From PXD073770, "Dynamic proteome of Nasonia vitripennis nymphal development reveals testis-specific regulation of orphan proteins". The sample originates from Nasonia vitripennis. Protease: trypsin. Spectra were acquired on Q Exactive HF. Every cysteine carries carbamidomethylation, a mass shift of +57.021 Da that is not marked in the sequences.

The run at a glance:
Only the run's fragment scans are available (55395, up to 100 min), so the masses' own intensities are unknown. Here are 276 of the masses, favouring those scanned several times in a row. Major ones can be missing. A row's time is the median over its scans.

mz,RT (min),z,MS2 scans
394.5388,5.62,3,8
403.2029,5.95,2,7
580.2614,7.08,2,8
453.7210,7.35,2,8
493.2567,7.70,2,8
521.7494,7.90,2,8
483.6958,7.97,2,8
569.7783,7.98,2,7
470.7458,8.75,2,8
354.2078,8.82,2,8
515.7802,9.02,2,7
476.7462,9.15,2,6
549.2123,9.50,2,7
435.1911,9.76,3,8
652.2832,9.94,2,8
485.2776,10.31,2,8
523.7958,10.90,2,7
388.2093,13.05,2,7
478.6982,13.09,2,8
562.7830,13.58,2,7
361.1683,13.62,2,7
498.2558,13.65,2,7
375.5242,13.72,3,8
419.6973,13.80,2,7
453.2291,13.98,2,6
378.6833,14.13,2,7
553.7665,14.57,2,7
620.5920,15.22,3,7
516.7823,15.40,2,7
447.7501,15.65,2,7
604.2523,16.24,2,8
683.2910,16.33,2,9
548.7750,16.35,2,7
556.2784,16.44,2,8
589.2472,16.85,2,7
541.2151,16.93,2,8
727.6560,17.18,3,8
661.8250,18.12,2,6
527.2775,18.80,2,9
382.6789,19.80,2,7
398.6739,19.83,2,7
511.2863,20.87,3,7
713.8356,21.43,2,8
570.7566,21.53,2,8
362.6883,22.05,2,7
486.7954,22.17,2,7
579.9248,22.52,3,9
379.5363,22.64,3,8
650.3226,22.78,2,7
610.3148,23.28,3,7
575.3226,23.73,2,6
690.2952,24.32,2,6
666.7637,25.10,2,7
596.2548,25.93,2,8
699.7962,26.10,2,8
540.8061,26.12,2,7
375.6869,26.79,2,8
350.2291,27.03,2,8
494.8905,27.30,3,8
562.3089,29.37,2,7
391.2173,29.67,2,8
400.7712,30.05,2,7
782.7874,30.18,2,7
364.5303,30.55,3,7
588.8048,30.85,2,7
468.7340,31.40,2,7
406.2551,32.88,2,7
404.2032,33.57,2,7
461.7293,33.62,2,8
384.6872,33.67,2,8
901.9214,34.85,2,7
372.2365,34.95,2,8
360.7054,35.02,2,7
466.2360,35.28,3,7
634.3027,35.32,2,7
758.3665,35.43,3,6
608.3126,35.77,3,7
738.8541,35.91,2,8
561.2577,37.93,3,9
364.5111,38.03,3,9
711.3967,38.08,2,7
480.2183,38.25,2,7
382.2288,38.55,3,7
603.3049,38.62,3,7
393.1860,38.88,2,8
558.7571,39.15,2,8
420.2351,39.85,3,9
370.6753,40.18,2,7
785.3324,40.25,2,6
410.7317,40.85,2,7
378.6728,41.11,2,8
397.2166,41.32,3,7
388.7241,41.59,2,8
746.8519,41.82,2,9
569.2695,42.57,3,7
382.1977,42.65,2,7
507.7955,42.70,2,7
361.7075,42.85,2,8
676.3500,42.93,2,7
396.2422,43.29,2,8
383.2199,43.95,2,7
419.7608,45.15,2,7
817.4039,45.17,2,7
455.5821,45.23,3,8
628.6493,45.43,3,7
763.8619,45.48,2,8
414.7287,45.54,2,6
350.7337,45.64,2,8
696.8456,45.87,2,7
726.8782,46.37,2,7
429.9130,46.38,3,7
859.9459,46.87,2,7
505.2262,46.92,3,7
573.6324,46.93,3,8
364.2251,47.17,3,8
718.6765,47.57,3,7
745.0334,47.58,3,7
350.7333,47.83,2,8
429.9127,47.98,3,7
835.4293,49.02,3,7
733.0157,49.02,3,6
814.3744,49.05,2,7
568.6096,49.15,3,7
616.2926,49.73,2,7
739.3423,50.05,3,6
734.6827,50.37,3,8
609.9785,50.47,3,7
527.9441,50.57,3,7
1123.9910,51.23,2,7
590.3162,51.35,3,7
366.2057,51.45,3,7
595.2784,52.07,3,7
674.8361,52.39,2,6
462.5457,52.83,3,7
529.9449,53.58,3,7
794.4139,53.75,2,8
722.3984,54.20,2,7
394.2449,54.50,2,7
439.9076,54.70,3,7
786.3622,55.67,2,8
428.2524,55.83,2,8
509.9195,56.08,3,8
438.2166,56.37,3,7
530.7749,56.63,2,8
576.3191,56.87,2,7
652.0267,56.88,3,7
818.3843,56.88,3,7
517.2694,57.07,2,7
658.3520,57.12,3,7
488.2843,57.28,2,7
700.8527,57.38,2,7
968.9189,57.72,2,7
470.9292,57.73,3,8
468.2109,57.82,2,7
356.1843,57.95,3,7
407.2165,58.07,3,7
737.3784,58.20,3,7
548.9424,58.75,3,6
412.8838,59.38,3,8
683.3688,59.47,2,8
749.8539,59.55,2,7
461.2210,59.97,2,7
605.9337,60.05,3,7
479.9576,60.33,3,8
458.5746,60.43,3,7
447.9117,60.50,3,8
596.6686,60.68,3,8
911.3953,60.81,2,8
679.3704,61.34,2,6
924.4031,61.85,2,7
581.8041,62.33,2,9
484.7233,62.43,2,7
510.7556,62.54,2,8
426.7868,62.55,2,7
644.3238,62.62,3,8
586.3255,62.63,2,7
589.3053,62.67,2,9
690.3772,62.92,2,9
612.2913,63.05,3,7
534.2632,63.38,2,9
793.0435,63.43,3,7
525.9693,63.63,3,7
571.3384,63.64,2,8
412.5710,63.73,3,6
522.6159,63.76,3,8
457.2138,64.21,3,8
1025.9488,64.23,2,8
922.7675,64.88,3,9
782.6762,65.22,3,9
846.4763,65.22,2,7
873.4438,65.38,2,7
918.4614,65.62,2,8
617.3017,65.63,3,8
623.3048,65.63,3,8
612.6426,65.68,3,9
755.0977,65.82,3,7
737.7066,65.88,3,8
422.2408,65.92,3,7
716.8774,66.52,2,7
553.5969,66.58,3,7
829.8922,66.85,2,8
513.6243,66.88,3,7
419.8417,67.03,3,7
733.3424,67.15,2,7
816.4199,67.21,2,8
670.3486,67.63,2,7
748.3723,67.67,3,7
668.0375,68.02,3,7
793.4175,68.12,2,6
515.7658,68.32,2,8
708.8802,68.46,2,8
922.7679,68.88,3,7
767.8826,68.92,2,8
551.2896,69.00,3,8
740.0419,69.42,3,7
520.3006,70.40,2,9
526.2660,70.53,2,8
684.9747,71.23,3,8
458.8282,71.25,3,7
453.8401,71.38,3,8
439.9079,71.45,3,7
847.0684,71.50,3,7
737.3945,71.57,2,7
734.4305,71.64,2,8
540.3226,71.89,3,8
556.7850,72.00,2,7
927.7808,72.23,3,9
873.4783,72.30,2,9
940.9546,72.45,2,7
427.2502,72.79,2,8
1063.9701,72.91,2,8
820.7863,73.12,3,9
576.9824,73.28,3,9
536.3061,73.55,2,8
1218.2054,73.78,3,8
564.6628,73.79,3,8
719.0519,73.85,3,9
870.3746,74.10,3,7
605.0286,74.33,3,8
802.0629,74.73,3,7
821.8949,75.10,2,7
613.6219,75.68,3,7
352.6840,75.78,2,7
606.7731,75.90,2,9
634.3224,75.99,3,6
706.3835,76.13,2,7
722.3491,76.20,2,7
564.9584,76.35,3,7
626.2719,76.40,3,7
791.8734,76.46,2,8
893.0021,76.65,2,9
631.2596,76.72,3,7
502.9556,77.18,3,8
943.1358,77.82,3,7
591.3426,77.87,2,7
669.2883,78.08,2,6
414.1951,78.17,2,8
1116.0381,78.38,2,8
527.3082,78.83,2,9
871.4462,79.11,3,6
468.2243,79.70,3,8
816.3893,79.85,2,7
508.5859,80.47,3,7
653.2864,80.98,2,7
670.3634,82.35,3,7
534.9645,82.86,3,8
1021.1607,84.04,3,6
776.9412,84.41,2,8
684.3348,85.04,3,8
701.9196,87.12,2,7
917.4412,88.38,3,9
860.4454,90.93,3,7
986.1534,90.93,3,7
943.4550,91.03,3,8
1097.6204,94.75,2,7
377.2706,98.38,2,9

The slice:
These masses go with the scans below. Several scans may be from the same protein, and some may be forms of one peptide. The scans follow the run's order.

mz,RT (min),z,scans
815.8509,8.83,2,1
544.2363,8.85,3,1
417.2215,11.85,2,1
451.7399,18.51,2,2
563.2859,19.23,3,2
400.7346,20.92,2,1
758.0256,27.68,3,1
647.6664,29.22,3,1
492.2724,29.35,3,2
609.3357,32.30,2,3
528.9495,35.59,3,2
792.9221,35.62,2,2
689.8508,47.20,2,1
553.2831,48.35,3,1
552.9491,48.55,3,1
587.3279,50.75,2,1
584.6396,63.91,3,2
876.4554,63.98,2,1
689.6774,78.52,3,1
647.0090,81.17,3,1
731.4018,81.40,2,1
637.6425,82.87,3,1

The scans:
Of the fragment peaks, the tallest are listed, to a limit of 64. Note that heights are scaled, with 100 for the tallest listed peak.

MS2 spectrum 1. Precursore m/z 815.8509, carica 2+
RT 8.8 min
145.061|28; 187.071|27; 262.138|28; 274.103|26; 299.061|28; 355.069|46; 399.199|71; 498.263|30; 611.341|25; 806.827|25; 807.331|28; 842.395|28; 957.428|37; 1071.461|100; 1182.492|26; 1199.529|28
Match: SGESAQNDTNEVHDK (0.99)
Ion assignments:
145.061|28 b2; 187.071|27 int(GE); 262.138|28 y2; 274.103|26 b3; 299.061|28 ?; 355.069|46 ?; 399.199|71 y3; 498.263|30 y4; 611.341|25 ?; 806.827|25 ?; 807.331|28 prec-NH3(2+); 842.395|28 y7; 957.428|37 y8; 1071.461|100 y9; 1182.492|26 y10-NH3; 1199.529|28 y10

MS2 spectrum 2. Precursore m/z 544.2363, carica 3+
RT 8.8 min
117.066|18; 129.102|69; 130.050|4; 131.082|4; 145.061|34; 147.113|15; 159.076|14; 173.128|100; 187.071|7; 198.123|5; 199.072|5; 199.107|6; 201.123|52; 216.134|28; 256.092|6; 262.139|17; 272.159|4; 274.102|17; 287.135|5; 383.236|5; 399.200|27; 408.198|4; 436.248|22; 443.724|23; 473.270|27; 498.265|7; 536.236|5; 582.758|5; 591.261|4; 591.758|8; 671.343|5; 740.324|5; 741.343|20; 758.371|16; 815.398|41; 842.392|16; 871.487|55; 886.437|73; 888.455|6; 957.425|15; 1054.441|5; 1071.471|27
The same neutral mass as scan 1, in a different charge state and at about the same time. The peaks in common include that scan's b2, b3, y2, y3, y4, y7, y8 and y9.
Match: SGESAQNDTNEVHDK (0.99)
Ion assignments:
117.066|18 a2; 129.102|69 y1-H2O; 130.050|4 ?; 131.082|4 ?; 145.061|34 b2; 147.113|15 y1; 159.076|14 ?; 173.128|100 ?; 187.071|7 ?; 198.123|5 ?; 199.072|5 ?; 199.107|6 ?; 201.123|52 ?; 216.134|28 ?; 256.092|6 b3-H2O; 262.139|17 y2; 272.159|4 ?; 274.102|17 b3; 287.135|5 int(SAQ); 383.236|5 ?; 399.200|27 y3; 408.198|4 ?; 436.248|22 ?; 443.724|23 ?; 473.270|27 ?; 498.265|7 y4; 536.236|5 y9(2+); 582.758|5 ?; 591.261|4 y10-H2O(2+); 591.758|8 y10-NH3(2+); 671.343|5 ?; 740.324|5 ?; 741.343|20 y6; 758.371|16 ?; 815.398|41 ?; 842.392|16 y7; 871.487|55 ?; 886.437|73 ?; 888.455|6 ?; 957.425|15 y8; 1054.441|5 y9-NH3; 1071.471|27 y9
Another precursor seems to contribute: SLAGSSSNHVK (2+, m/z 543.78): b2 = 201.123, b3 = 272.159, y3 = 383.236, y6 = 671.343, y8 = 815.398, y9 = 886.437

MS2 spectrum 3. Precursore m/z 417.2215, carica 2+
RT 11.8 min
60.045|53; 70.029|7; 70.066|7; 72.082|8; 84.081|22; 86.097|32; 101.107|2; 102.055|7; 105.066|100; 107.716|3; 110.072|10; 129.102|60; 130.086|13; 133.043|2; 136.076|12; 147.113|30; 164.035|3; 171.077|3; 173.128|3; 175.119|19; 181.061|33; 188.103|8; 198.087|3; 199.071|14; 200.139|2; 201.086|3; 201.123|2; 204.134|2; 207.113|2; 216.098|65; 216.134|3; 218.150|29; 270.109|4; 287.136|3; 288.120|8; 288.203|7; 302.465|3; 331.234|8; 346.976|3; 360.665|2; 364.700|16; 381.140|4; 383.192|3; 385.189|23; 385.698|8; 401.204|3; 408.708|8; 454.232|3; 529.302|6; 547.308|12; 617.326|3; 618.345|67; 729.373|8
Match: SQAESLAK (0.99)
Ion assignments:
60.045|53 a1; 70.029|7 ?; 70.066|7 ?; 72.082|8 ?; 84.081|22 imm K-NH3; 86.097|32 imm L/I; 101.107|2 imm K; 102.055|7 imm E; 105.066|100 ?; 107.716|3 ?; 110.072|10 ?; 129.102|60 y1-H2O; 130.086|13 y1-NH3; 133.043|2 ?; 136.076|12 ?; 147.113|30 y1; 164.035|3 ?; 171.077|3 ?; 173.128|3 ?; 175.119|19 ?; 181.061|33 ?; 188.103|8 a2; 198.087|3 b2-H2O; 199.071|14 b2-NH3; 200.139|2 y2-H2O; 201.086|3 int(AE); 201.123|2 y2-NH3; 204.134|2 ?; 207.113|2 ?; 216.098|65 b2; 216.134|3 ?; 218.150|29 y2; 270.109|4 b3-NH3; 287.136|3 b3; 288.120|8 int(AES); 288.203|7 ?; 302.465|3 ?; 331.234|8 y3; 346.976|3 ?; 360.665|2 ?; 364.700|16 y7-H2O(2+); 381.140|4 ?; 383.192|3 ?; 385.189|23 ?; 385.698|8 ?; 401.204|3 int(AESL); 408.708|8 prec-NH3(2+); 454.232|3 ?; 529.302|6 y5-H2O; 547.308|12 y5; 617.326|3 ?; 618.345|67 y6; 729.373|8 y7-NH3

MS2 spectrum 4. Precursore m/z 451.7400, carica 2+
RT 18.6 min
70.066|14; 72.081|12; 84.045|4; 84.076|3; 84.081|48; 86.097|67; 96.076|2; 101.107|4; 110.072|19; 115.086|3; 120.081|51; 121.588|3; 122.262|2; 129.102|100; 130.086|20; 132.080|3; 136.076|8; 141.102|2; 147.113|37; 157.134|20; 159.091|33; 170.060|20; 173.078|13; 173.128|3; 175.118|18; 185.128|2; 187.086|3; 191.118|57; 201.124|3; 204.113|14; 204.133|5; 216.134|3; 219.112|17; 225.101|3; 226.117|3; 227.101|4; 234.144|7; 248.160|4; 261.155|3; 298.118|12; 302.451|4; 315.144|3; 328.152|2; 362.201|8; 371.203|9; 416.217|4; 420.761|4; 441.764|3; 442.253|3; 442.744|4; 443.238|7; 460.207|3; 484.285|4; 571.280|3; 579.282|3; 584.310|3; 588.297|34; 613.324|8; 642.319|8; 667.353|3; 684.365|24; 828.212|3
Match: AFAELHSK (0.99)
Ion assignments:
70.066|14 ?; 72.081|12 ?; 84.045|4 imm E-H2O; 84.076|3 ?; 84.081|48 imm K-NH3; 86.097|67 imm L/I; 96.076|2 ?; 101.107|4 imm K; 110.072|19 imm H; 115.086|3 ?; 120.081|51 imm F; 121.588|3 ?; 122.262|2 ?; 129.102|100 y1-H2O; 130.086|20 y1-NH3; 132.080|3 ?; 136.076|8 ?; 141.102|2 ?; 147.113|37 y1; 157.134|20 ?; 159.091|33 ?; 170.060|20 ?; 173.078|13 ?; 173.128|3 ?; 175.118|18 ?; 185.128|2 ?; 187.086|3 ?; 191.118|57 a2; 201.124|3 ?; 204.113|14 ?; 204.133|5 ?; 216.134|3 y2-H2O; 219.112|17 b2; 225.101|3 ?; 226.117|3 ?; 227.101|4 ?; 234.144|7 y2; 248.160|4 ?; 261.155|3 ?; 298.118|12 ?; 302.451|4 ?; 315.144|3 ?; 328.152|2 ?; 362.201|8 ?; 371.203|9 y3; 416.217|4 y7(2+); 420.761|4 ?; 441.764|3 ?; 442.253|3 ?; 442.744|4 ?; 443.238|7 ?; 460.207|3 ?; 484.285|4 y4; 571.280|3 ?; 579.282|3 ?; 584.310|3 ?; 588.297|34 ?; 613.324|8 y5; 642.319|8 ?; 667.353|3 ?; 684.365|24 y6; 828.212|3 ?

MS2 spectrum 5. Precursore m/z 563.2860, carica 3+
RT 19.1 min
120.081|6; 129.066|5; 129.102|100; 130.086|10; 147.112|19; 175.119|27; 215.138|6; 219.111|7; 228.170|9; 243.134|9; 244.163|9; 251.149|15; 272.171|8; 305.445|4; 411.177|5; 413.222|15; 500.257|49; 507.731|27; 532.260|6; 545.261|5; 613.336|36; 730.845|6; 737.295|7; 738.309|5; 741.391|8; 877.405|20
Match: VKIEEM(ox)NSQLSTHR (0.98)
Ion assignments:
120.081|6 ?; 129.066|5 ?; 129.102|100 ?; 130.086|10 ?; 147.112|19 ?; 175.119|27 y1; 215.138|6 ?; 219.111|7 ?; 228.170|9 b2; 243.134|9 ?; 244.163|9 ?; 251.149|15 ?; 272.171|8 ?; 305.445|4 ?; 411.177|5 ?; 413.222|15 y3; 500.257|49 y4; 507.731|27 ?; 532.260|6 ?; 545.261|5 y9(2+); 613.336|36 y5; 730.845|6 y12(2+); 737.295|7 ?; 738.309|5 ?; 741.391|8 y6; 877.405|20 ?

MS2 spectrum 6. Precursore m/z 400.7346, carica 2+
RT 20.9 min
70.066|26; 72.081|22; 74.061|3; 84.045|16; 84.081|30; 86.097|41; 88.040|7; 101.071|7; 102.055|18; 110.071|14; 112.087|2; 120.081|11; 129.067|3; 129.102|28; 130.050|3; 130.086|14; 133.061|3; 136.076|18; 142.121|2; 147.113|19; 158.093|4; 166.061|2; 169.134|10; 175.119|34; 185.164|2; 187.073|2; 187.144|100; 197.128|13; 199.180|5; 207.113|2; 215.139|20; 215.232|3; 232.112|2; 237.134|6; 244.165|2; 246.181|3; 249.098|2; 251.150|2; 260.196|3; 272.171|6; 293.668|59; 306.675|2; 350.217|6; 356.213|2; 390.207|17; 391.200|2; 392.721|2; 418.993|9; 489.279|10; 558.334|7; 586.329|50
Match: TLPVNTR (0.98)
Ion assignments:
70.066|26 imm P; 72.081|22 imm V; 74.061|3 a1; 84.045|16 ?; 84.081|30 ?; 86.097|41 imm L/I; 88.040|7 ?; 101.071|7 ?; 102.055|18 ?; 110.071|14 ?; 112.087|2 imm R-NH3; 120.081|11 ?; 129.067|3 ?; 129.102|28 ?; 130.050|3 ?; 130.086|14 ?; 133.061|3 ?; 136.076|18 ?; 142.121|2 ?; 147.113|19 ?; 158.093|4 y1-NH3; 166.061|2 ?; 169.134|10 ?; 175.119|34 y1; 185.164|2 ?; 187.073|2 ?; 187.144|100 a2; 197.128|13 b2-H2O; 199.180|5 ?; 207.113|2 ?; 215.139|20 b2; 215.232|3 ?; 232.112|2 ?; 237.134|6 ?; 244.165|2 ?; 246.181|3 ?; 249.098|2 ?; 251.150|2 ?; 260.196|3 ?; 272.171|6 ?; 293.668|59 y5(2+); 306.675|2 ?; 350.217|6 y6(2+); 356.213|2 ?; 390.207|17 y3; 391.200|2 ?; 392.721|2 ?; 418.993|9 ?; 489.279|10 y4; 558.334|7 ?; 586.329|50 y5

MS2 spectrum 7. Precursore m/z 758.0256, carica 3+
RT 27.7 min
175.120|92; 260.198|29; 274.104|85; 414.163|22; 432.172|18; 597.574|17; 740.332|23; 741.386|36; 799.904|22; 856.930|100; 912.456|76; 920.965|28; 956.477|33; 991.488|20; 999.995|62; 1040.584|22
Against scan 2, this peptide measures about 641.37 Da heavier. Shared peaks include scan 2's b3. Moved by the same mass, divided by the ion's charge: that scan's y3 to 1040.584 (y9 here), y9(2+) to 856.930 (y15(2+) here).
Match: SGESAQNDTNEVHDKAVTELK (0.90)
Ion assignments:
175.120|92 ?; 260.198|29 y2; 274.104|85 b3; 414.163|22 b5-H2O; 432.172|18 b5; 597.574|17 ?; 740.332|23 ?; 741.386|36 ?; 799.904|22 y14(2+); 856.930|100 y15(2+); 912.456|76 ?; 920.965|28 y16(2+); 956.477|33 y17(2+); 991.488|20 y18-NH3(2+); 999.995|62 y18(2+); 1040.584|22 y9

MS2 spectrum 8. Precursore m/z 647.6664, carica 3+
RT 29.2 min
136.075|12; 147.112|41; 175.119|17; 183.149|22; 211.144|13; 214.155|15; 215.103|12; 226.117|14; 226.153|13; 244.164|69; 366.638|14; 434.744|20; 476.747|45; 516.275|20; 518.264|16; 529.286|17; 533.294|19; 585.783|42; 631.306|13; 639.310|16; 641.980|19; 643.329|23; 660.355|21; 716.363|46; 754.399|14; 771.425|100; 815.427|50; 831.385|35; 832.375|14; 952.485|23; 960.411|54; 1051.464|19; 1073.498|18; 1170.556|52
Match: RLCVNKPLEEADANSPK (0.99)
Ion assignments:
136.075|12 ?; 147.112|41 y1; 175.119|17 ?; 183.149|22 int(PL-CO); 211.144|13 int(PL); 214.155|15 ?; 215.103|12 ?; 226.117|14 ?; 226.153|13 y2-H2O; 244.164|69 y2; 366.638|14 ?; 434.744|20 b7(2+); 476.747|45 ?; 516.275|20 y5; 518.264|16 ?; 529.286|17 b4; 533.294|19 ?; 585.783|42 y11(2+); 631.306|13 y6; 639.310|16 ?; 641.980|19 prec-NH3(3+); 643.329|23 b5; 660.355|21 ?; 716.363|46 ?; 754.399|14 b6-NH3; 771.425|100 b6; 815.427|50 ?; 831.385|35 y8; 832.375|14 ?; 952.485|23 ?; 960.411|54 y9; 1051.464|19 ?; 1073.498|18 y10; 1170.556|52 y11

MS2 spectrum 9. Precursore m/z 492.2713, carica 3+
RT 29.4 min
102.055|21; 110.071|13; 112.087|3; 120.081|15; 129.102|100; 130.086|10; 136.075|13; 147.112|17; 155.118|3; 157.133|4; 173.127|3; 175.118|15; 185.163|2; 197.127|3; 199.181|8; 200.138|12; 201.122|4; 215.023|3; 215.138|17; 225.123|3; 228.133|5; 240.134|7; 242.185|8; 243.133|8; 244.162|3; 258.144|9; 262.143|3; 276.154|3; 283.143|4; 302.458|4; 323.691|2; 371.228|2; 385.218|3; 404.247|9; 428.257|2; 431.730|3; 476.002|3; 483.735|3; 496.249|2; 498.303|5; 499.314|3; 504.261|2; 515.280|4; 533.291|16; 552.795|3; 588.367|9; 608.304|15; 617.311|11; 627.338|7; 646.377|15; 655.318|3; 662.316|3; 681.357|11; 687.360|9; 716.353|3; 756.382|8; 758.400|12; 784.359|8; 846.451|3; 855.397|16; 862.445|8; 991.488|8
Match: LKELESELEKEK (0.99)
Ion assignments:
102.055|21 imm E; 110.071|13 ?; 112.087|3 ?; 120.081|15 ?; 129.102|100 y1-H2O; 130.086|10 y1-NH3; 136.075|13 ?; 147.112|17 y1; 155.118|3 ?; 157.133|4 ?; 173.127|3 ?; 175.118|15 ?; 185.163|2 ?; 197.127|3 ?; 199.181|8 ?; 200.138|12 ?; 201.122|4 ?; 215.023|3 ?; 215.138|17 ?; 225.123|3 ?; 228.133|5 ?; 240.134|7 ?; 242.185|8 b2; 243.133|8 ?; 244.162|3 ?; 258.144|9 y2-H2O; 262.143|3 ?; 276.154|3 y2; 283.143|4 ?; 302.458|4 ?; 323.691|2 y5(2+); 371.228|2 b3; 385.218|3 ?; 404.247|9 y3; 428.257|2 ?; 431.730|3 y7(2+); 476.002|3 ?; 483.735|3 ?; 496.249|2 y8(2+); 498.303|5 ?; 499.314|3 ?; 504.261|2 ?; 515.280|4 y4-H2O; 533.291|16 y4; 552.795|3 y9(2+); 588.367|9 ?; 608.304|15 y10-H2O(2+); 617.311|11 y10(2+); 627.338|7 ?; 646.377|15 y5; 655.318|3 ?; 662.316|3 ?; 681.357|11 y11(2+); 687.360|9 ?; 716.353|3 ?; 756.382|8 ?; 758.400|12 y6-NH3; 784.359|8 ?; 846.451|3 ?; 855.397|16 ?; 862.445|8 y7; 991.488|8 y8

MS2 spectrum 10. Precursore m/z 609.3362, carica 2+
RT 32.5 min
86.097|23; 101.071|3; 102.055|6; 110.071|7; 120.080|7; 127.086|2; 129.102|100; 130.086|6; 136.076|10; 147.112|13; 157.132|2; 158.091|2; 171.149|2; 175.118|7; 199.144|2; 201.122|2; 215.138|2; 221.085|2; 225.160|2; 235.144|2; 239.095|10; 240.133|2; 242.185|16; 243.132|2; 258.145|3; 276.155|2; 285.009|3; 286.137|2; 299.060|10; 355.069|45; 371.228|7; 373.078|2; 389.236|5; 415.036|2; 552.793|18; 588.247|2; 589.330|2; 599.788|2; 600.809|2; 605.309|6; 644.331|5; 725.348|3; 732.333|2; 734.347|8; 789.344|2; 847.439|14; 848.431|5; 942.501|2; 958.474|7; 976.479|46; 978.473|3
Relative to scan 9, the neutral mass is about 257.13 Da lighter. The peaks in common include that scan's b2, b3, y1 and y2. Shifted by that mass, divided by the ion's charge: scan 9's y5 to 389.236 (y3 here), y7 to 605.309 (y5 here), y8 to 734.347 (y6 here), y11(2+) to 552.793 (y9(2+) here).
Match: LKELESELEK (0.99)
Ion assignments:
86.097|23 imm L/I; 101.071|3 ?; 102.055|6 imm E; 110.071|7 ?; 120.080|7 ?; 127.086|2 ?; 129.102|100 y1-H2O; 130.086|6 y1-NH3; 136.076|10 ?; 147.112|13 y1; 157.132|2 ?; 158.091|2 ?; 171.149|2 ?; 175.118|7 ?; 199.144|2 ?; 201.122|2 ?; 215.138|2 int(EL-CO); 221.085|2 ?; 225.160|2 b2-NH3; 235.144|2 ?; 239.095|10 ?; 240.133|2 ?; 242.185|16 b2; 243.132|2 int(EL); 258.145|3 y2-H2O; 276.155|2 y2; 285.009|3 ?; 286.137|2 ?; 299.060|10 ?; 355.069|45 ?; 371.228|7 b3; 373.078|2 ?; 389.236|5 y3; 415.036|2 ?; 552.793|18 y9(2+); 588.247|2 ?; 589.330|2 ?; 599.788|2 ?; 600.809|2 ?; 605.309|6 y5; 644.331|5 ?; 725.348|3 ?; 732.333|2 ?; 734.347|8 y6; 789.344|2 ?; 847.439|14 y7; 848.431|5 ?; 942.501|2 b8; 958.474|7 y8-H2O; 976.479|46 y8; 978.473|3 ?

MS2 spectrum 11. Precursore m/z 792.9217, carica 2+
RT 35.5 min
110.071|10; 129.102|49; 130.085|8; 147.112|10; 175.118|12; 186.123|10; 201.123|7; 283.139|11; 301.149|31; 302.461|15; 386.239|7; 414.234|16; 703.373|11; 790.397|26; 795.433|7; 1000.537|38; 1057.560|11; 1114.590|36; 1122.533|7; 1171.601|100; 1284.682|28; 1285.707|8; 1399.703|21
Match: GKDIGGGPISSAQLER (0.99)
Ion assignments:
110.071|10 ?; 129.102|49 ?; 130.085|8 ?; 147.112|10 ?; 175.118|12 y1; 186.123|10 b2; 201.123|7 int(IS); 283.139|11 b3-H2O; 301.149|31 b3; 302.461|15 ?; 386.239|7 a4; 414.234|16 b4; 703.373|11 y6; 790.397|26 y7; 795.433|7 b9; 1000.537|38 y9; 1057.560|11 y10; 1114.590|36 y11; 1122.533|7 ?; 1171.601|100 y12; 1284.682|28 y13; 1285.707|8 ?; 1399.703|21 y14

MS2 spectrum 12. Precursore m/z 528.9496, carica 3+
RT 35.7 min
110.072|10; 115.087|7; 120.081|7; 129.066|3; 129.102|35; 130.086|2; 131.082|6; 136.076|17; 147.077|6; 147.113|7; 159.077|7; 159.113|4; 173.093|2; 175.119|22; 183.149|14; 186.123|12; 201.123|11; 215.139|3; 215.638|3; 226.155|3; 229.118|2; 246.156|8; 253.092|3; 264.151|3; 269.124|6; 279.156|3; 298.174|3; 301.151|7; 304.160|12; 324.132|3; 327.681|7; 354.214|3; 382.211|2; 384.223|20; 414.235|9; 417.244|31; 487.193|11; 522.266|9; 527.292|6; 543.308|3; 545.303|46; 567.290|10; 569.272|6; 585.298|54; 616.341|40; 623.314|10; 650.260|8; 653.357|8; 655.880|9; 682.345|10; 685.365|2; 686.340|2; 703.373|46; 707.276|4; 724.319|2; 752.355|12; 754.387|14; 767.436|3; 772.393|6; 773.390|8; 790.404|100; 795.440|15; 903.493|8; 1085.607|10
Same neutral mass as scan 11, at another charge and at about the same time. Shared peaks include that scan's b2, b3, b4, b9, y1, y6 and y7.
Match: GKDIGGGPISSAQLER (0.99)
Ion assignments:
110.072|10 ?; 115.087|7 ?; 120.081|7 ?; 129.066|3 ?; 129.102|35 ?; 130.086|2 ?; 131.082|6 int(SA-CO); 136.076|17 ?; 147.077|6 ?; 147.113|7 ?; 159.077|7 int(SA); 159.113|4 ?; 173.093|2 ?; 175.119|22 y1; 183.149|14 ?; 186.123|12 b2; 201.123|11 int(IS); 215.139|3 ?; 215.638|3 ?; 226.155|3 ?; 229.118|2 int(DI); 246.156|8 ?; 253.092|3 ?; 264.151|3 y4-H2O(2+); 269.124|6 int(GGGP); 279.156|3 ?; 298.174|3 int(PIS); 301.151|7 b3; 304.160|12 y2; 324.132|3 ?; 327.681|7 ?; 354.214|3 ?; 382.211|2 ?; 384.223|20 ?; 414.235|9 b4; 417.244|31 y3; 487.193|11 ?; 522.266|9 ?; 527.292|6 y4-H2O; 543.308|3 ?; 545.303|46 y4; 567.290|10 b7-H2O; 569.272|6 ?; 585.298|54 b7; 616.341|40 y5; 623.314|10 ?; 650.260|8 ?; 653.357|8 ?; 655.880|9 ?; 682.345|10 b8; 685.365|2 y6-H2O; 686.340|2 y6-NH3; 703.373|46 y6; 707.276|4 ?; 724.319|2 ?; 752.355|12 ?; 754.387|14 ?; 767.436|3 a9; 772.393|6 y7-H2O; 773.390|8 ?; 790.404|100 y7; 795.440|15 b9; 903.493|8 y8; 1085.607|10 ?

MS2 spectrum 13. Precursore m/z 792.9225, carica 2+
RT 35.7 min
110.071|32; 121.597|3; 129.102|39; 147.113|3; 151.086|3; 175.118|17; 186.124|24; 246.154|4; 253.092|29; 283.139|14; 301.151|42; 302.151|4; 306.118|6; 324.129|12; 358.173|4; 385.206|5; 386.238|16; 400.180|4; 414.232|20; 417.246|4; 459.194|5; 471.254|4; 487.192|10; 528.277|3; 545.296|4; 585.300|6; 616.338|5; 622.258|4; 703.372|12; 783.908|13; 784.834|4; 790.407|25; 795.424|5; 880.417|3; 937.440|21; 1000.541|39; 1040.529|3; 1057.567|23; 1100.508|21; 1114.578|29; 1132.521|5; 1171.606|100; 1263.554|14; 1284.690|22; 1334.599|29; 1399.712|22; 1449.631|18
Same precursor as scan 11 and at about the same time. The peaks in common include that scan's y6, y7, y9, y10, y11, y12, y13 and y14.
Match: GKDIGGGPISSAQLER (0.99)
Ion assignments:
110.071|32 ?; 121.597|3 ?; 129.102|39 ?; 147.113|3 ?; 151.086|3 ?; 175.118|17 y1; 186.124|24 b2; 246.154|4 ?; 253.092|29 ?; 283.139|14 b3-H2O; 301.151|42 b3; 302.151|4 ?; 306.118|6 ?; 324.129|12 ?; 358.173|4 ?; 385.206|5 int(PISS); 386.238|16 a4; 400.180|4 ?; 414.232|20 b4; 417.246|4 y3; 459.194|5 ?; 471.254|4 b5; 487.192|10 ?; 528.277|3 b6; 545.296|4 y4; 585.300|6 b7; 616.338|5 y5; 622.258|4 ?; 703.372|12 y6; 783.908|13 prec-H2O(2+); 784.834|4 ?; 790.407|25 y7; 795.424|5 b9; 880.417|3 ?; 937.440|21 ?; 1000.541|39 y9; 1040.529|3 b12; 1057.567|23 y10; 1100.508|21 ?; 1114.578|29 y11; 1132.521|5 ?; 1171.606|100 y12; 1263.554|14 ?; 1284.690|22 y13; 1334.599|29 ?; 1399.712|22 y14; 1449.631|18 ?
Another precursor seems to contribute: HDAYYGQETFEAR (2+, m/z 793.85): y2 = 246.154, b2 = 253.092, b3 = 324.129, b4 = 487.192, y7 = 880.417, y8 = 937.440, y10 = 1263.554, y11 = 1334.599, y12 = 1449.631

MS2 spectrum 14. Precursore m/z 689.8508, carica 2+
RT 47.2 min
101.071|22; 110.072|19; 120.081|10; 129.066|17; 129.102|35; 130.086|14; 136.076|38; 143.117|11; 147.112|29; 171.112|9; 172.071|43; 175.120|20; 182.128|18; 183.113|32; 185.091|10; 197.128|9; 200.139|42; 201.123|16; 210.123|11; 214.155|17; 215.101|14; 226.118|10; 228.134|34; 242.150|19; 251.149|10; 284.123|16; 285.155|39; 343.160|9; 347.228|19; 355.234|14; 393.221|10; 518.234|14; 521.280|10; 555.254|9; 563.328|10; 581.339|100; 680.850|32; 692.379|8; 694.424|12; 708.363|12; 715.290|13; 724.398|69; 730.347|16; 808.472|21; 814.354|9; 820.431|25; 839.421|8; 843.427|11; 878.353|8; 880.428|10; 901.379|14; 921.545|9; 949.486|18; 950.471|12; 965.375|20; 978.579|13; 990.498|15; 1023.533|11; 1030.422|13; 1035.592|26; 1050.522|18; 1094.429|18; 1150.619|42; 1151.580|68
Match: QVTTEEGLQFAR (0.99)
Ion assignments:
101.071|22 a1; 110.072|19 ?; 120.081|10 imm F; 129.066|17 ?; 129.102|35 ?; 130.086|14 ?; 136.076|38 ?; 143.117|11 ?; 147.112|29 ?; 171.112|9 ?; 172.071|43 ?; 175.120|20 y1; 182.128|18 ?; 183.113|32 ?; 185.091|10 ?; 197.128|9 ?; 200.139|42 a2; 201.123|16 ?; 210.123|11 b2-H2O; 214.155|17 ?; 215.101|14 ?; 226.118|10 ?; 228.134|34 b2; 242.150|19 ?; 251.149|10 ?; 284.123|16 ?; 285.155|39 ?; 343.160|9 ?; 347.228|19 ?; 355.234|14 ?; 393.221|10 y3; 518.234|14 ?; 521.280|10 y4; 555.254|9 ?; 563.328|10 ?; 581.339|100 ?; 680.850|32 prec-H2O(2+); 692.379|8 ?; 694.424|12 ?; 708.363|12 ?; 715.290|13 ?; 724.398|69 ?; 730.347|16 ?; 808.472|21 ?; 814.354|9 ?; 820.431|25 y7; 839.421|8 ?; 843.427|11 ?; 878.353|8 ?; 880.428|10 ?; 901.379|14 ?; 921.545|9 ?; 949.486|18 y8; 950.471|12 ?; 965.375|20 ?; 978.579|13 ?; 990.498|15 ?; 1023.533|11 ?; 1030.422|13 ?; 1035.592|26 ?; 1050.522|18 y9; 1094.429|18 ?; 1150.619|42 ?; 1151.580|68 y10
Another precursor seems to contribute: GAVDGGLNIPHSLK (2+, m/z 689.38): b2 = 129.066, y1 = 147.112, b4 = 343.160, y3 = 347.228, y5 = 581.339, y6 = 694.424, y7 = 808.472, y9 = 978.579, y10 = 1035.592, y11 = 1150.619

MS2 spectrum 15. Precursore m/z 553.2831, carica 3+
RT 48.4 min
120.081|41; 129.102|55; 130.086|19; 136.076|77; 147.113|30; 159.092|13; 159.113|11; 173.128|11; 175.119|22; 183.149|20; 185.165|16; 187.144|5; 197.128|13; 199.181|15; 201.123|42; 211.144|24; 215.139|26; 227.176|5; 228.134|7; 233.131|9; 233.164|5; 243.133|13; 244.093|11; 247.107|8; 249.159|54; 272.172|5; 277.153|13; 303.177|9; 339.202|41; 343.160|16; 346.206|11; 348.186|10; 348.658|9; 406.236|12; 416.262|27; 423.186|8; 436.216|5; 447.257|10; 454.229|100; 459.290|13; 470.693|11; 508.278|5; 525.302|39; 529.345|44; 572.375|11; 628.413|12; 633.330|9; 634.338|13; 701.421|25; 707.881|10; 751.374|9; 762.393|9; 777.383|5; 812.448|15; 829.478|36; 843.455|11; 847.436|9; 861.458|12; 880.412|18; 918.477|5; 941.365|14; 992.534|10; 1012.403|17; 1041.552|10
Match: QYGIHDEDAVILQR isolated at M+1 (0.75); alternatively none of these (0.25)
Ion assignments:
120.081|41 ?; 129.102|55 ?; 130.086|19 ?; 136.076|77 imm Y; 147.113|30 ?; 159.092|13 ?; 159.113|11 ?; 173.128|11 ?; 175.119|22 y1; 183.149|20 ?; 185.165|16 ?; 187.144|5 ?; 197.128|13 ?; 199.181|15 ?; 201.123|42 ?; 211.144|24 ?; 215.139|26 ?; 227.176|5 ?; 228.134|7 ?; 233.131|9 ?; 233.164|5 ?; 243.133|13 ?; 244.093|11 ?; 247.107|8 ?; 249.159|54 ?; 272.172|5 ?; 277.153|13 ?; 303.177|9 y2; 339.202|41 ?; 343.160|16 ?; 346.206|11 ?; 348.186|10 ?; 348.658|9 b6-H2O(2+); 406.236|12 ?; 416.262|27 y3; 423.186|8 ?; 436.216|5 ?; 447.257|10 ?; 454.229|100 ?; 459.290|13 ?; 470.693|11 b8-H2O(2+); 508.278|5 ?; 525.302|39 ?; 529.345|44 y4; 572.375|11 ?; 628.413|12 y5; 633.330|9 ?; 634.338|13 ?; 701.421|25 ?; 707.881|10 ?; 751.374|9 ?; 762.393|9 ?; 777.383|5 ?; 812.448|15 ?; 829.478|36 ?; 843.455|11 ?; 847.436|9 ?; 861.458|12 ?; 880.412|18 ?; 918.477|5 ?; 941.365|14 b8-NH3; 992.534|10 ?; 1012.403|17 b9-NH3; 1041.552|10 ?

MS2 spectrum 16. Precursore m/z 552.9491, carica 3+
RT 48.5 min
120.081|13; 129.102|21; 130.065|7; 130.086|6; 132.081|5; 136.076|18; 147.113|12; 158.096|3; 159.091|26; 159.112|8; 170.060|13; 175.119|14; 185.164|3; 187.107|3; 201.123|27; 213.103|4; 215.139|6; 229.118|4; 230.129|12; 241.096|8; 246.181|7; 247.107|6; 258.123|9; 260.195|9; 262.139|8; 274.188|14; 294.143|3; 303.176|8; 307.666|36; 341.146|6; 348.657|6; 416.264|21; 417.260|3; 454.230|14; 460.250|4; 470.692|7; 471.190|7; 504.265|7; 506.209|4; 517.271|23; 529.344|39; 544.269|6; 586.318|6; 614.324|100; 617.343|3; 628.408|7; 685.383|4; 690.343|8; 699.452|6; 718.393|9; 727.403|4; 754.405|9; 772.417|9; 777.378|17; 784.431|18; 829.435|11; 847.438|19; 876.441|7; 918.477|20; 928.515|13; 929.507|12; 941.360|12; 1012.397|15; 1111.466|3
Match: QYGIHDEDAVILQR (0.90)
Ion assignments:
120.081|13 ?; 129.102|21 ?; 130.065|7 ?; 130.086|6 ?; 132.081|5 ?; 136.076|18 imm Y; 147.113|12 ?; 158.096|3 ?; 159.091|26 ?; 159.112|8 ?; 170.060|13 ?; 175.119|14 y1; 185.164|3 ?; 187.107|3 ?; 201.123|27 ?; 213.103|4 ?; 215.139|6 ?; 229.118|4 ?; 230.129|12 ?; 241.096|8 ?; 246.181|7 ?; 247.107|6 ?; 258.123|9 ?; 260.195|9 ?; 262.139|8 ?; 274.188|14 ?; 294.143|3 ?; 303.176|8 y2; 307.666|36 ?; 341.146|6 ?; 348.657|6 b6-H2O(2+); 416.264|21 y3; 417.260|3 ?; 454.230|14 ?; 460.250|4 ?; 470.692|7 b8-H2O(2+); 471.190|7 b8-NH3(2+); 504.265|7 ?; 506.209|4 b9-H2O(2+); 517.271|23 ?; 529.344|39 y4; 544.269|6 ?; 586.318|6 ?; 614.324|100 ?; 617.343|3 ?; 628.408|7 y5; 685.383|4 ?; 690.343|8 ?; 699.452|6 y6; 718.393|9 ?; 727.403|4 ?; 754.405|9 ?; 772.417|9 ?; 777.378|17 ?; 784.431|18 ?; 829.435|11 ?; 847.438|19 ?; 876.441|7 ?; 918.477|20 ?; 928.515|13 ?; 929.507|12 ?; 941.360|12 b8-NH3; 1012.397|15 b9-NH3; 1111.466|3 b10-NH3
Another precursor seems to contribute: ATKGDIVSVGLPGGEVR (3+, m/z 552.31): y2 = 274.188, y4 = 460.250, y5 = 517.271, b6 = 586.318, y6 = 614.324, b7 = 685.383, y7 = 727.403, b8 = 772.417, y8 = 784.431

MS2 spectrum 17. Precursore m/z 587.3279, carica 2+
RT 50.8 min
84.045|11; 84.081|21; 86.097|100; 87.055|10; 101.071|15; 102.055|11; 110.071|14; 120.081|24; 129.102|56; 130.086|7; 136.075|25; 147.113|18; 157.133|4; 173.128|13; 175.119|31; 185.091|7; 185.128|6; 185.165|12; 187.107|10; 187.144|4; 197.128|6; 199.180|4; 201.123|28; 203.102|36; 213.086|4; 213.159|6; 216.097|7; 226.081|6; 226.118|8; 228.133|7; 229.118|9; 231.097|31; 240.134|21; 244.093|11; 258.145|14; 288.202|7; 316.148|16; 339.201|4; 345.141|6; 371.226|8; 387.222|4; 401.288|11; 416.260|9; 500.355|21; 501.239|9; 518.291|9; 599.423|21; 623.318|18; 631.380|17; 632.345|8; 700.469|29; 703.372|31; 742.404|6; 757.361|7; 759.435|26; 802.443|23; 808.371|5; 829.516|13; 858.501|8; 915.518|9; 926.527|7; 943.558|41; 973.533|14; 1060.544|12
Match: LSDVQIETLR (0.99)
Ion assignments:
84.045|11 imm E-H2O; 84.081|21 ?; 86.097|100 imm L/I; 87.055|10 ?; 101.071|15 imm Q; 102.055|11 imm E; 110.071|14 ?; 120.081|24 ?; 129.102|56 ?; 130.086|7 ?; 136.075|25 ?; 147.113|18 ?; 157.133|4 ?; 173.128|13 a2; 175.119|31 y1; 185.091|7 ?; 185.128|6 ?; 185.165|12 ?; 187.107|10 ?; 187.144|4 ?; 197.128|6 ?; 199.180|4 ?; 201.123|28 b2; 203.102|36 ?; 213.086|4 ?; 213.159|6 ?; 216.097|7 ?; 226.081|6 ?; 226.118|8 ?; 228.133|7 ?; 229.118|9 ?; 231.097|31 ?; 240.134|21 ?; 244.093|11 ?; 258.145|14 ?; 288.202|7 y2; 316.148|16 b3; 339.201|4 ?; 345.141|6 ?; 371.226|8 ?; 387.222|4 ?; 401.288|11 ?; 416.260|9 ?; 500.355|21 ?; 501.239|9 ?; 518.291|9 y4; 599.423|21 ?; 623.318|18 ?; 631.380|17 y5; 632.345|8 ?; 700.469|29 ?; 703.372|31 ?; 742.404|6 y6-NH3; 757.361|7 ?; 759.435|26 y6; 802.443|23 ?; 808.371|5 ?; 829.516|13 ?; 858.501|8 y7; 915.518|9 ?; 926.527|7 ?; 943.558|41 ?; 973.533|14 y8; 1060.544|12 y9
Another precursor seems to contribute: TENETVVLLR (2+, m/z 587.33): b2 = 231.097, b3 = 345.141, y3 = 401.288, y4 = 500.355, y5 = 599.423, y6 = 700.469, y7 = 829.516, y8 = 943.558

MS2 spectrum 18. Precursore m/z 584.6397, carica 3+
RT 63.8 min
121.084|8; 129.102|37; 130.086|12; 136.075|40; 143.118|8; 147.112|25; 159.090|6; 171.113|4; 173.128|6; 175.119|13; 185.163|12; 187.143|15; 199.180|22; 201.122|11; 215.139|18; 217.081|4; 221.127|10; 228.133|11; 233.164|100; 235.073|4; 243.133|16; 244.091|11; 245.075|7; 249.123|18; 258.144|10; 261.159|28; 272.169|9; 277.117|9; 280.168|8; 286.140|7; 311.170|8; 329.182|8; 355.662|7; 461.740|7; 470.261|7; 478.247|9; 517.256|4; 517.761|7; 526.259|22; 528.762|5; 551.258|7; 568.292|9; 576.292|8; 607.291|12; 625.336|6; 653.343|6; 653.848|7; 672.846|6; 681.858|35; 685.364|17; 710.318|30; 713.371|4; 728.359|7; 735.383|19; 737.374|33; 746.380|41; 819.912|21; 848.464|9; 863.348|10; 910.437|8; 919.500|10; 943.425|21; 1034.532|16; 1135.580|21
Match: LFEGGLTDAIKETTEK (0.99)
Ion assignments:
121.084|8 ?; 129.102|37 y1-H2O; 130.086|12 y1-NH3; 136.075|40 ?; 143.118|8 int(GL-CO); 147.112|25 y1; 159.090|6 ?; 171.113|4 int(GL); 173.128|6 ?; 175.119|13 ?; 185.163|12 ?; 187.143|15 int(LT-CO); 199.180|22 ?; 201.122|11 ?; 215.139|18 int(LT); 217.081|4 int(TD); 221.127|10 ?; 228.133|11 int(GGL); 233.164|100 a2; 235.073|4 ?; 243.133|16 ?; 244.091|11 int(EGG); 245.075|7 ?; 249.123|18 int(FE-CO); 258.144|10 y2-H2O; 261.159|28 b2; 272.169|9 ?; 277.117|9 int(FE); 280.168|8 ?; 286.140|7 ?; 311.170|8 ?; 329.182|8 int(GGLT); 355.662|7 ?; 461.740|7 ?; 470.261|7 ?; 478.247|9 y4; 517.256|4 ?; 517.761|7 ?; 526.259|22 ?; 528.762|5 ?; 551.258|7 ?; 568.292|9 y10(2+); 576.292|8 ?; 607.291|12 y5; 625.336|6 ?; 653.343|6 y12(2+); 653.848|7 y12(2+) 13C; 672.846|6 y13-H2O(2+); 681.858|35 y13(2+); 685.364|17 ?; 710.318|30 ?; 713.371|4 ?; 728.359|7 ?; 735.383|19 y6; 737.374|33 y14-H2O(2+); 746.380|41 y14(2+); 819.912|21 y15(2+); 848.464|9 y7; 863.348|10 ?; 910.437|8 ?; 919.500|10 y8; 943.425|21 ?; 1034.532|16 y9; 1135.580|21 y10

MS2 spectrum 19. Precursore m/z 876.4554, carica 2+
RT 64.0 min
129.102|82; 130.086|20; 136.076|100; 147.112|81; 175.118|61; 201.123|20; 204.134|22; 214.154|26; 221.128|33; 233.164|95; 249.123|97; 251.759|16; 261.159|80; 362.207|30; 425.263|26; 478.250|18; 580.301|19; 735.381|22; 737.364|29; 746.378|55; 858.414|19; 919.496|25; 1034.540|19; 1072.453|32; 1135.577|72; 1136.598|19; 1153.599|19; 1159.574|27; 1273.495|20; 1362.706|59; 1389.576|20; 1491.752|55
The same neutral mass as scan 18, at another charge and at about the same time. The peaks in common include that scan's b2, y1, y4, y6, y8, y9, y10 and y14(2+).
Match: LFEGGLTDAIKETTEK (0.99)
Ion assignments:
129.102|82 y1-H2O; 130.086|20 y1-NH3; 136.076|100 ?; 147.112|81 y1; 175.118|61 ?; 201.123|20 ?; 204.134|22 ?; 214.154|26 ?; 221.128|33 ?; 233.164|95 a2; 249.123|97 ?; 251.759|16 ?; 261.159|80 b2; 362.207|30 a3; 425.263|26 ?; 478.250|18 y4; 580.301|19 ?; 735.381|22 y6; 737.364|29 y14-H2O(2+); 746.378|55 y14(2+); 858.414|19 ?; 919.496|25 y8; 1034.540|19 y9; 1072.453|32 ?; 1135.577|72 y10; 1136.598|19 ?; 1153.599|19 ?; 1159.574|27 ?; 1273.495|20 ?; 1362.706|59 y13; 1389.576|20 ?; 1491.752|55 y14

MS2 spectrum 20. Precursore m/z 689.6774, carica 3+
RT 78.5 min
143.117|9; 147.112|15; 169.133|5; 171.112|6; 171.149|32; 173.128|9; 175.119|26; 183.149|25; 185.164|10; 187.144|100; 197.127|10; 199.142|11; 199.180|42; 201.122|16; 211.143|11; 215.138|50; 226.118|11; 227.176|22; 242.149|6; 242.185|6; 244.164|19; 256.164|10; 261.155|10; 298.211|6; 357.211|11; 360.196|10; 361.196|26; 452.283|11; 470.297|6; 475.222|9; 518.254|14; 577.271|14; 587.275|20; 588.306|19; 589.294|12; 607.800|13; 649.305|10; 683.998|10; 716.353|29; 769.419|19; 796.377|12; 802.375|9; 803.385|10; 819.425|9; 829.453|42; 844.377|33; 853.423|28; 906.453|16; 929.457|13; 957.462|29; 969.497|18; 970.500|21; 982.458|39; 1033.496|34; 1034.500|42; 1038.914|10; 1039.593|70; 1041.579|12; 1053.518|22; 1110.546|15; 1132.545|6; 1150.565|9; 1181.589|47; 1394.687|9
Match: RSDLDEQLKEYISEWR (0.99)
Ion assignments:
143.117|9 ?; 147.112|15 ?; 169.133|5 ?; 171.112|6 ?; 171.149|32 ?; 173.128|9 ?; 175.119|26 y1; 183.149|25 ?; 185.164|10 ?; 187.144|100 ?; 197.127|10 ?; 199.142|11 ?; 199.180|42 ?; 201.122|16 ?; 211.143|11 ?; 215.138|50 ?; 226.118|11 ?; 227.176|22 ?; 242.149|6 ?; 242.185|6 ?; 244.164|19 ?; 256.164|10 ?; 261.155|10 ?; 298.211|6 ?; 357.211|11 ?; 360.196|10 ?; 361.196|26 y2; 452.283|11 ?; 470.297|6 ?; 475.222|9 ?; 518.254|14 ?; 577.271|14 y4; 587.275|20 b5; 588.306|19 ?; 589.294|12 ?; 607.800|13 b10(2+); 649.305|10 ?; 683.998|10 prec-NH3(3+); 716.353|29 ?; 769.419|19 ?; 796.377|12 ?; 802.375|9 ?; 803.385|10 ?; 819.425|9 ?; 829.453|42 ?; 844.377|33 b7; 853.423|28 y6; 906.453|16 ?; 929.457|13 ?; 957.462|29 b8; 969.497|18 ?; 970.500|21 ?; 982.458|39 y7; 1033.496|34 ?; 1034.500|42 ?; 1038.914|10 ?; 1039.593|70 ?; 1041.579|12 ?; 1053.518|22 ?; 1110.546|15 y8; 1132.545|6 ?; 1150.565|9 ?; 1181.589|47 ?; 1394.687|9 ?
Another precursor seems to contribute: IIAATIENAQPILQIDNAR (3+, m/z 688.72): b2 = 227.176, b3 = 298.211, y3 = 360.196, b5 = 470.297, y4 = 475.222, y5 = 588.306, y7 = 829.453

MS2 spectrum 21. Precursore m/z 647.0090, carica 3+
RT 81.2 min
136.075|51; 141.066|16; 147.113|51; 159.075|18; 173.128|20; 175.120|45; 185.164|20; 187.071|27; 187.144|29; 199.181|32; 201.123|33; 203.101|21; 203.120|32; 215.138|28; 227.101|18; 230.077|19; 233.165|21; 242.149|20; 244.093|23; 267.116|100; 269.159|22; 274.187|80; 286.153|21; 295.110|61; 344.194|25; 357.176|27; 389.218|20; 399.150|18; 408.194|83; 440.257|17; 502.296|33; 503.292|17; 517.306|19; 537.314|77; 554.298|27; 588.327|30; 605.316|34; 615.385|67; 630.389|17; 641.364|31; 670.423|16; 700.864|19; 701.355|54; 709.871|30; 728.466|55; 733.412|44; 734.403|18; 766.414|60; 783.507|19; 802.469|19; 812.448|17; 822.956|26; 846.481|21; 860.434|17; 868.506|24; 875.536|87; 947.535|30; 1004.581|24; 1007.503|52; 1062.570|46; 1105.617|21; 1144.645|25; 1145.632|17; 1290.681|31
Match: M(ox)FLLQDIDTIKTDLEK (0.99)
Ion assignments:
136.075|51 ?; 141.066|16 ?; 147.113|51 y1; 159.075|18 ?; 173.128|20 ?; 175.120|45 ?; 185.164|20 ?; 187.071|27 ?; 187.144|29 ?; 199.181|32 ?; 201.123|33 ?; 203.101|21 ?; 203.120|32 ?; 215.138|28 ?; 227.101|18 ?; 230.077|19 ?; 233.165|21 ?; 242.149|20 ?; 244.093|23 ?; 267.116|100 a2; 269.159|22 ?; 274.187|80 ?; 286.153|21 ?; 295.110|61 b2; 344.194|25 b3-CH4SO; 357.176|27 int(LQD); 389.218|20 ?; 399.150|18 ?; 408.194|83 b3; 440.257|17 ?; 502.296|33 ?; 503.292|17 ?; 517.306|19 ?; 537.314|77 ?; 554.298|27 ?; 588.327|30 y10(2+); 605.316|34 y5; 615.385|67 ?; 630.389|17 ?; 641.364|31 ?; 670.423|16 ?; 700.864|19 y12-H2O(2+); 701.355|54 y12-NH3(2+); 709.871|30 y12(2+); 728.466|55 ?; 733.412|44 y6; 734.403|18 ?; 766.414|60 y13(2+); 783.507|19 ?; 802.469|19 ?; 812.448|17 ?; 822.956|26 y14(2+); 846.481|21 y7; 860.434|17 ?; 868.506|24 ?; 875.536|87 ?; 947.535|30 y8; 1004.581|24 ?; 1007.503|52 ?; 1062.570|46 y9; 1105.617|21 ?; 1144.645|25 ?; 1145.632|17 ?; 1290.681|31 y11

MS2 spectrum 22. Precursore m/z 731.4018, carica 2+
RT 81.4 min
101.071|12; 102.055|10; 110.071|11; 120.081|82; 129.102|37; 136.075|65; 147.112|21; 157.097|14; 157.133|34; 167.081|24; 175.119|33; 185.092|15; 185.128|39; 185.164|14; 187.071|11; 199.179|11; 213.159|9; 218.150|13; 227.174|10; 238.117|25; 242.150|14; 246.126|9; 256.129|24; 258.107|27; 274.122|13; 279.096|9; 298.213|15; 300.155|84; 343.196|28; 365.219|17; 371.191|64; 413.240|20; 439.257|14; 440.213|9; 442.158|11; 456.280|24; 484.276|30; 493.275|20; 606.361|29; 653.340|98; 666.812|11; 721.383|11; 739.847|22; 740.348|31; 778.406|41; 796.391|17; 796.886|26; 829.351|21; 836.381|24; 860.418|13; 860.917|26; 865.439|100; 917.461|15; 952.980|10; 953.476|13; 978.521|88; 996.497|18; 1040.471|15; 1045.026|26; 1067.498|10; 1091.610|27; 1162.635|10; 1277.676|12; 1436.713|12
Match: LADALLSGDLGAFAK (0.99)
Ion assignments:
101.071|12 ?; 102.055|10 ?; 110.071|11 ?; 120.081|82 imm F; 129.102|37 y1-H2O; 136.075|65 ?; 147.112|21 y1; 157.097|14 ?; 157.133|34 a2; 167.081|24 ?; 175.119|33 ?; 185.092|15 ?; 185.128|39 b2; 185.164|14 ?; 187.071|11 int(AD); 199.179|11 int(LL-CO); 213.159|9 ?; 218.150|13 y2; 227.174|10 int(LL); 238.117|25 ?; 242.150|14 int(LGA); 246.126|9 ?; 256.129|24 ?; 258.107|27 int(ADA); 274.122|13 ?; 279.096|9 ?; 298.213|15 int(ALL); 300.155|84 b3; 343.196|28 a4; 365.219|17 y3; 371.191|64 b4; 413.240|20 int(DALL); 439.257|14 ?; 440.213|9 ?; 442.158|11 ?; 456.280|24 a5; 484.276|30 b5; 493.275|20 y5; 606.361|29 y6; 653.340|98 ?; 666.812|11 ?; 721.383|11 y7; 739.847|22 ?; 740.348|31 ?; 778.406|41 y8; 796.391|17 ?; 796.886|26 ?; 829.351|21 ?; 836.381|24 ?; 860.418|13 ?; 860.917|26 ?; 865.439|100 y9; 917.461|15 ?; 952.980|10 ?; 953.476|13 ?; 978.521|88 y10; 996.497|18 ?; 1040.471|15 ?; 1045.026|26 ?; 1067.498|10 ?; 1091.610|27 y11; 1162.635|10 y12; 1277.676|12 y13; 1436.713|12 ?

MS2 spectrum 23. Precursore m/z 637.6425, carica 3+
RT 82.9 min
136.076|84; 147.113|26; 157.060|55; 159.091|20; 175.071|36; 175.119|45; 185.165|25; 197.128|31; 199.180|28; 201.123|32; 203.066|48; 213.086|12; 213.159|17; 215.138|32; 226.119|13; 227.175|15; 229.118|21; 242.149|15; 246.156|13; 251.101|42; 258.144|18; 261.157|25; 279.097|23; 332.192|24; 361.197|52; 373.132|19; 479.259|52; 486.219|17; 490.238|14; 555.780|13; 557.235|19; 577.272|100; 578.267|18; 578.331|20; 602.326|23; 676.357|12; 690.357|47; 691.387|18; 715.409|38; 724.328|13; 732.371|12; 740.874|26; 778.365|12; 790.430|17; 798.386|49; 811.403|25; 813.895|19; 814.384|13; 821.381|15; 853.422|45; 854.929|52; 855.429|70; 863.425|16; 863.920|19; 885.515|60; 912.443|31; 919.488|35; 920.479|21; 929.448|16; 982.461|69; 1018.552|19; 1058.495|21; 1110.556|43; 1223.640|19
Compared with scan 20, the neutral mass is about 156.10 Da lighter. Shared peaks include that scan's y1, y2, y4, y6, y7 and y8.
Match: SDLDEQLKEYISEWR (0.99)
Ion assignments:
136.076|84 imm Y; 147.113|26 ?; 157.060|55 ?; 159.091|20 imm W; 175.071|36 a2; 175.119|45 y1; 185.165|25 ?; 197.128|31 ?; 199.180|28 ?; 201.123|32 int(IS); 203.066|48 b2; 213.086|12 ?; 213.159|17 ?; 215.138|32 ?; 226.119|13 ?; 227.175|15 ?; 229.118|21 int(DL); 242.149|15 int(QL); 246.156|13 ?; 251.101|42 ?; 258.144|18 int(KE); 261.157|25 ?; 279.097|23 ?; 332.192|24 ?; 361.197|52 y2; 373.132|19 int(DEQ); 479.259|52 ?; 486.219|17 int(LDEQ); 490.238|14 y3; 555.780|13 y8(2+); 557.235|19 ?; 577.272|100 y4; 578.267|18 ?; 578.331|20 ?; 602.326|23 ?; 676.357|12 y10(2+); 690.357|47 y5; 691.387|18 ?; 715.409|38 ?; 724.328|13 ?; 732.371|12 ?; 740.874|26 y11(2+); 778.365|12 ?; 790.430|17 ?; 798.386|49 y12(2+); 811.403|25 ?; 813.895|19 ?; 814.384|13 ?; 821.381|15 ?; 853.422|45 y6; 854.929|52 y13(2+); 855.429|70 y13(2+) 13C; 863.425|16 ?; 863.920|19 ?; 885.515|60 ?; 912.443|31 y14(2+); 919.488|35 ?; 920.479|21 ?; 929.448|16 b8; 982.461|69 y7; 1018.552|19 ?; 1058.495|21 b9; 1110.556|43 y8; 1223.640|19 y9

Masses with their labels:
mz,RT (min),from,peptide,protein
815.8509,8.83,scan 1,SGESAQNDTNEVHDK,Endoplasmic reticulum transmembrane protein (K7J2I9)
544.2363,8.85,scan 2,SGESAQNDTNEVHDK,Endoplasmic reticulum transmembrane protein (K7J2I9)
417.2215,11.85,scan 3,SQAESLAK,Endoplasmic reticulum transmembrane protein (K7J2I9)
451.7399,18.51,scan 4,AFAELHSK,Prefoldin subunit 1 (A0A7M7G8W0)
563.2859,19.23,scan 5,VKIEEM(ox)NSQLSTHR,V-type proton ATPase subunit G (A0A7M7HH86)
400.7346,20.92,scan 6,TLPVNTR,Prefoldin subunit 1 (A0A7M7G8W0)
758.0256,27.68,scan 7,SGESAQNDTNEVHDKAVTELK,Endoplasmic reticulum transmembrane protein (K7J2I9)
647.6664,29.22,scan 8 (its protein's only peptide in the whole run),RLCVNKPLEEADANSPK,Uncharacterized protein (A0A7M7TCA0) (rests on one peptide)
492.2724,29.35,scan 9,LKELESELEKEK,Endoplasmic reticulum transmembrane protein (K7J2I9)
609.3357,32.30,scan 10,LKELESELEK,Endoplasmic reticulum transmembrane protein (K7J2I9)
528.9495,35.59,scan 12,GKDIGGGPISSAQLER,Troponin T (A0A7M7QA75)
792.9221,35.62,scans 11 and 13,GKDIGGGPISSAQLER,Troponin T (A0A7M7QA75)
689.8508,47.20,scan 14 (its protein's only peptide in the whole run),QVTTEEGLQFAR,small monomeric GTPase (A0A7M7LJ84) (rests on one peptide)
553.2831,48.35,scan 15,QYGIHDEDAVILQR isolated at M+1 (uncertain),"Protein DDI1 homolog 2 (A0A7M7PUV2), if the peptide is right"
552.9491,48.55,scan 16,QYGIHDEDAVILQR,Protein DDI1 homolog 2 (A0A7M7PUV2)
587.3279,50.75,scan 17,LSDVQIETLR,Prefoldin subunit 1 (A0A7M7G8W0)
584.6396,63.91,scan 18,LFEGGLTDAIKETTEK,Troponin T (A0A7M7QA75)
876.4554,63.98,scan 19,LFEGGLTDAIKETTEK,Troponin T (A0A7M7QA75)
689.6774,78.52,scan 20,RSDLDEQLKEYISEWR,Troponin T (A0A7M7QA75)
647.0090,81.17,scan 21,M(ox)FLLQDIDTIKTDLEK,Prefoldin subunit 1 (A0A7M7G8W0)
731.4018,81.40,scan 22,LADALLSGDLGAFAK,Protein DDI1 homolog 2 (A0A7M7PUV2)
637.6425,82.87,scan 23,SDLDEQLKEYISEWR,Troponin T (A0A7M7QA75)

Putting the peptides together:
- Scans 1, 2, 3, 7, 9 and 10: 5 peptides of Endoplasmic reticulum transmembrane protein (100116814, K7J2I9). These scans cover residues 154-174, 177-188 and 196-203 of its 225 residues.
- Scans 4, 6, 17 and 21: 4 peptides of Prefoldin subunit 1 (100119137, A0A7M7G8W0). These scans cover residues 12-19, 29-38, 53-59 and 67-82 of its 125 residues.
- Scans 11, 12, 13, 18, 19, 20 and 23: 4 peptides of Troponin T (A0A7M7QA75). These scans cover residues 80-95, 186-201 and 319-334 of its 435 residues.
- Scans 16 and 22: 2 peptides of Protein DDI1 homolog 2 (A0A7M7PUV2). These scans cover residues 61-74 and 151-165 of its 458 residues. Scan 15 may belong here too.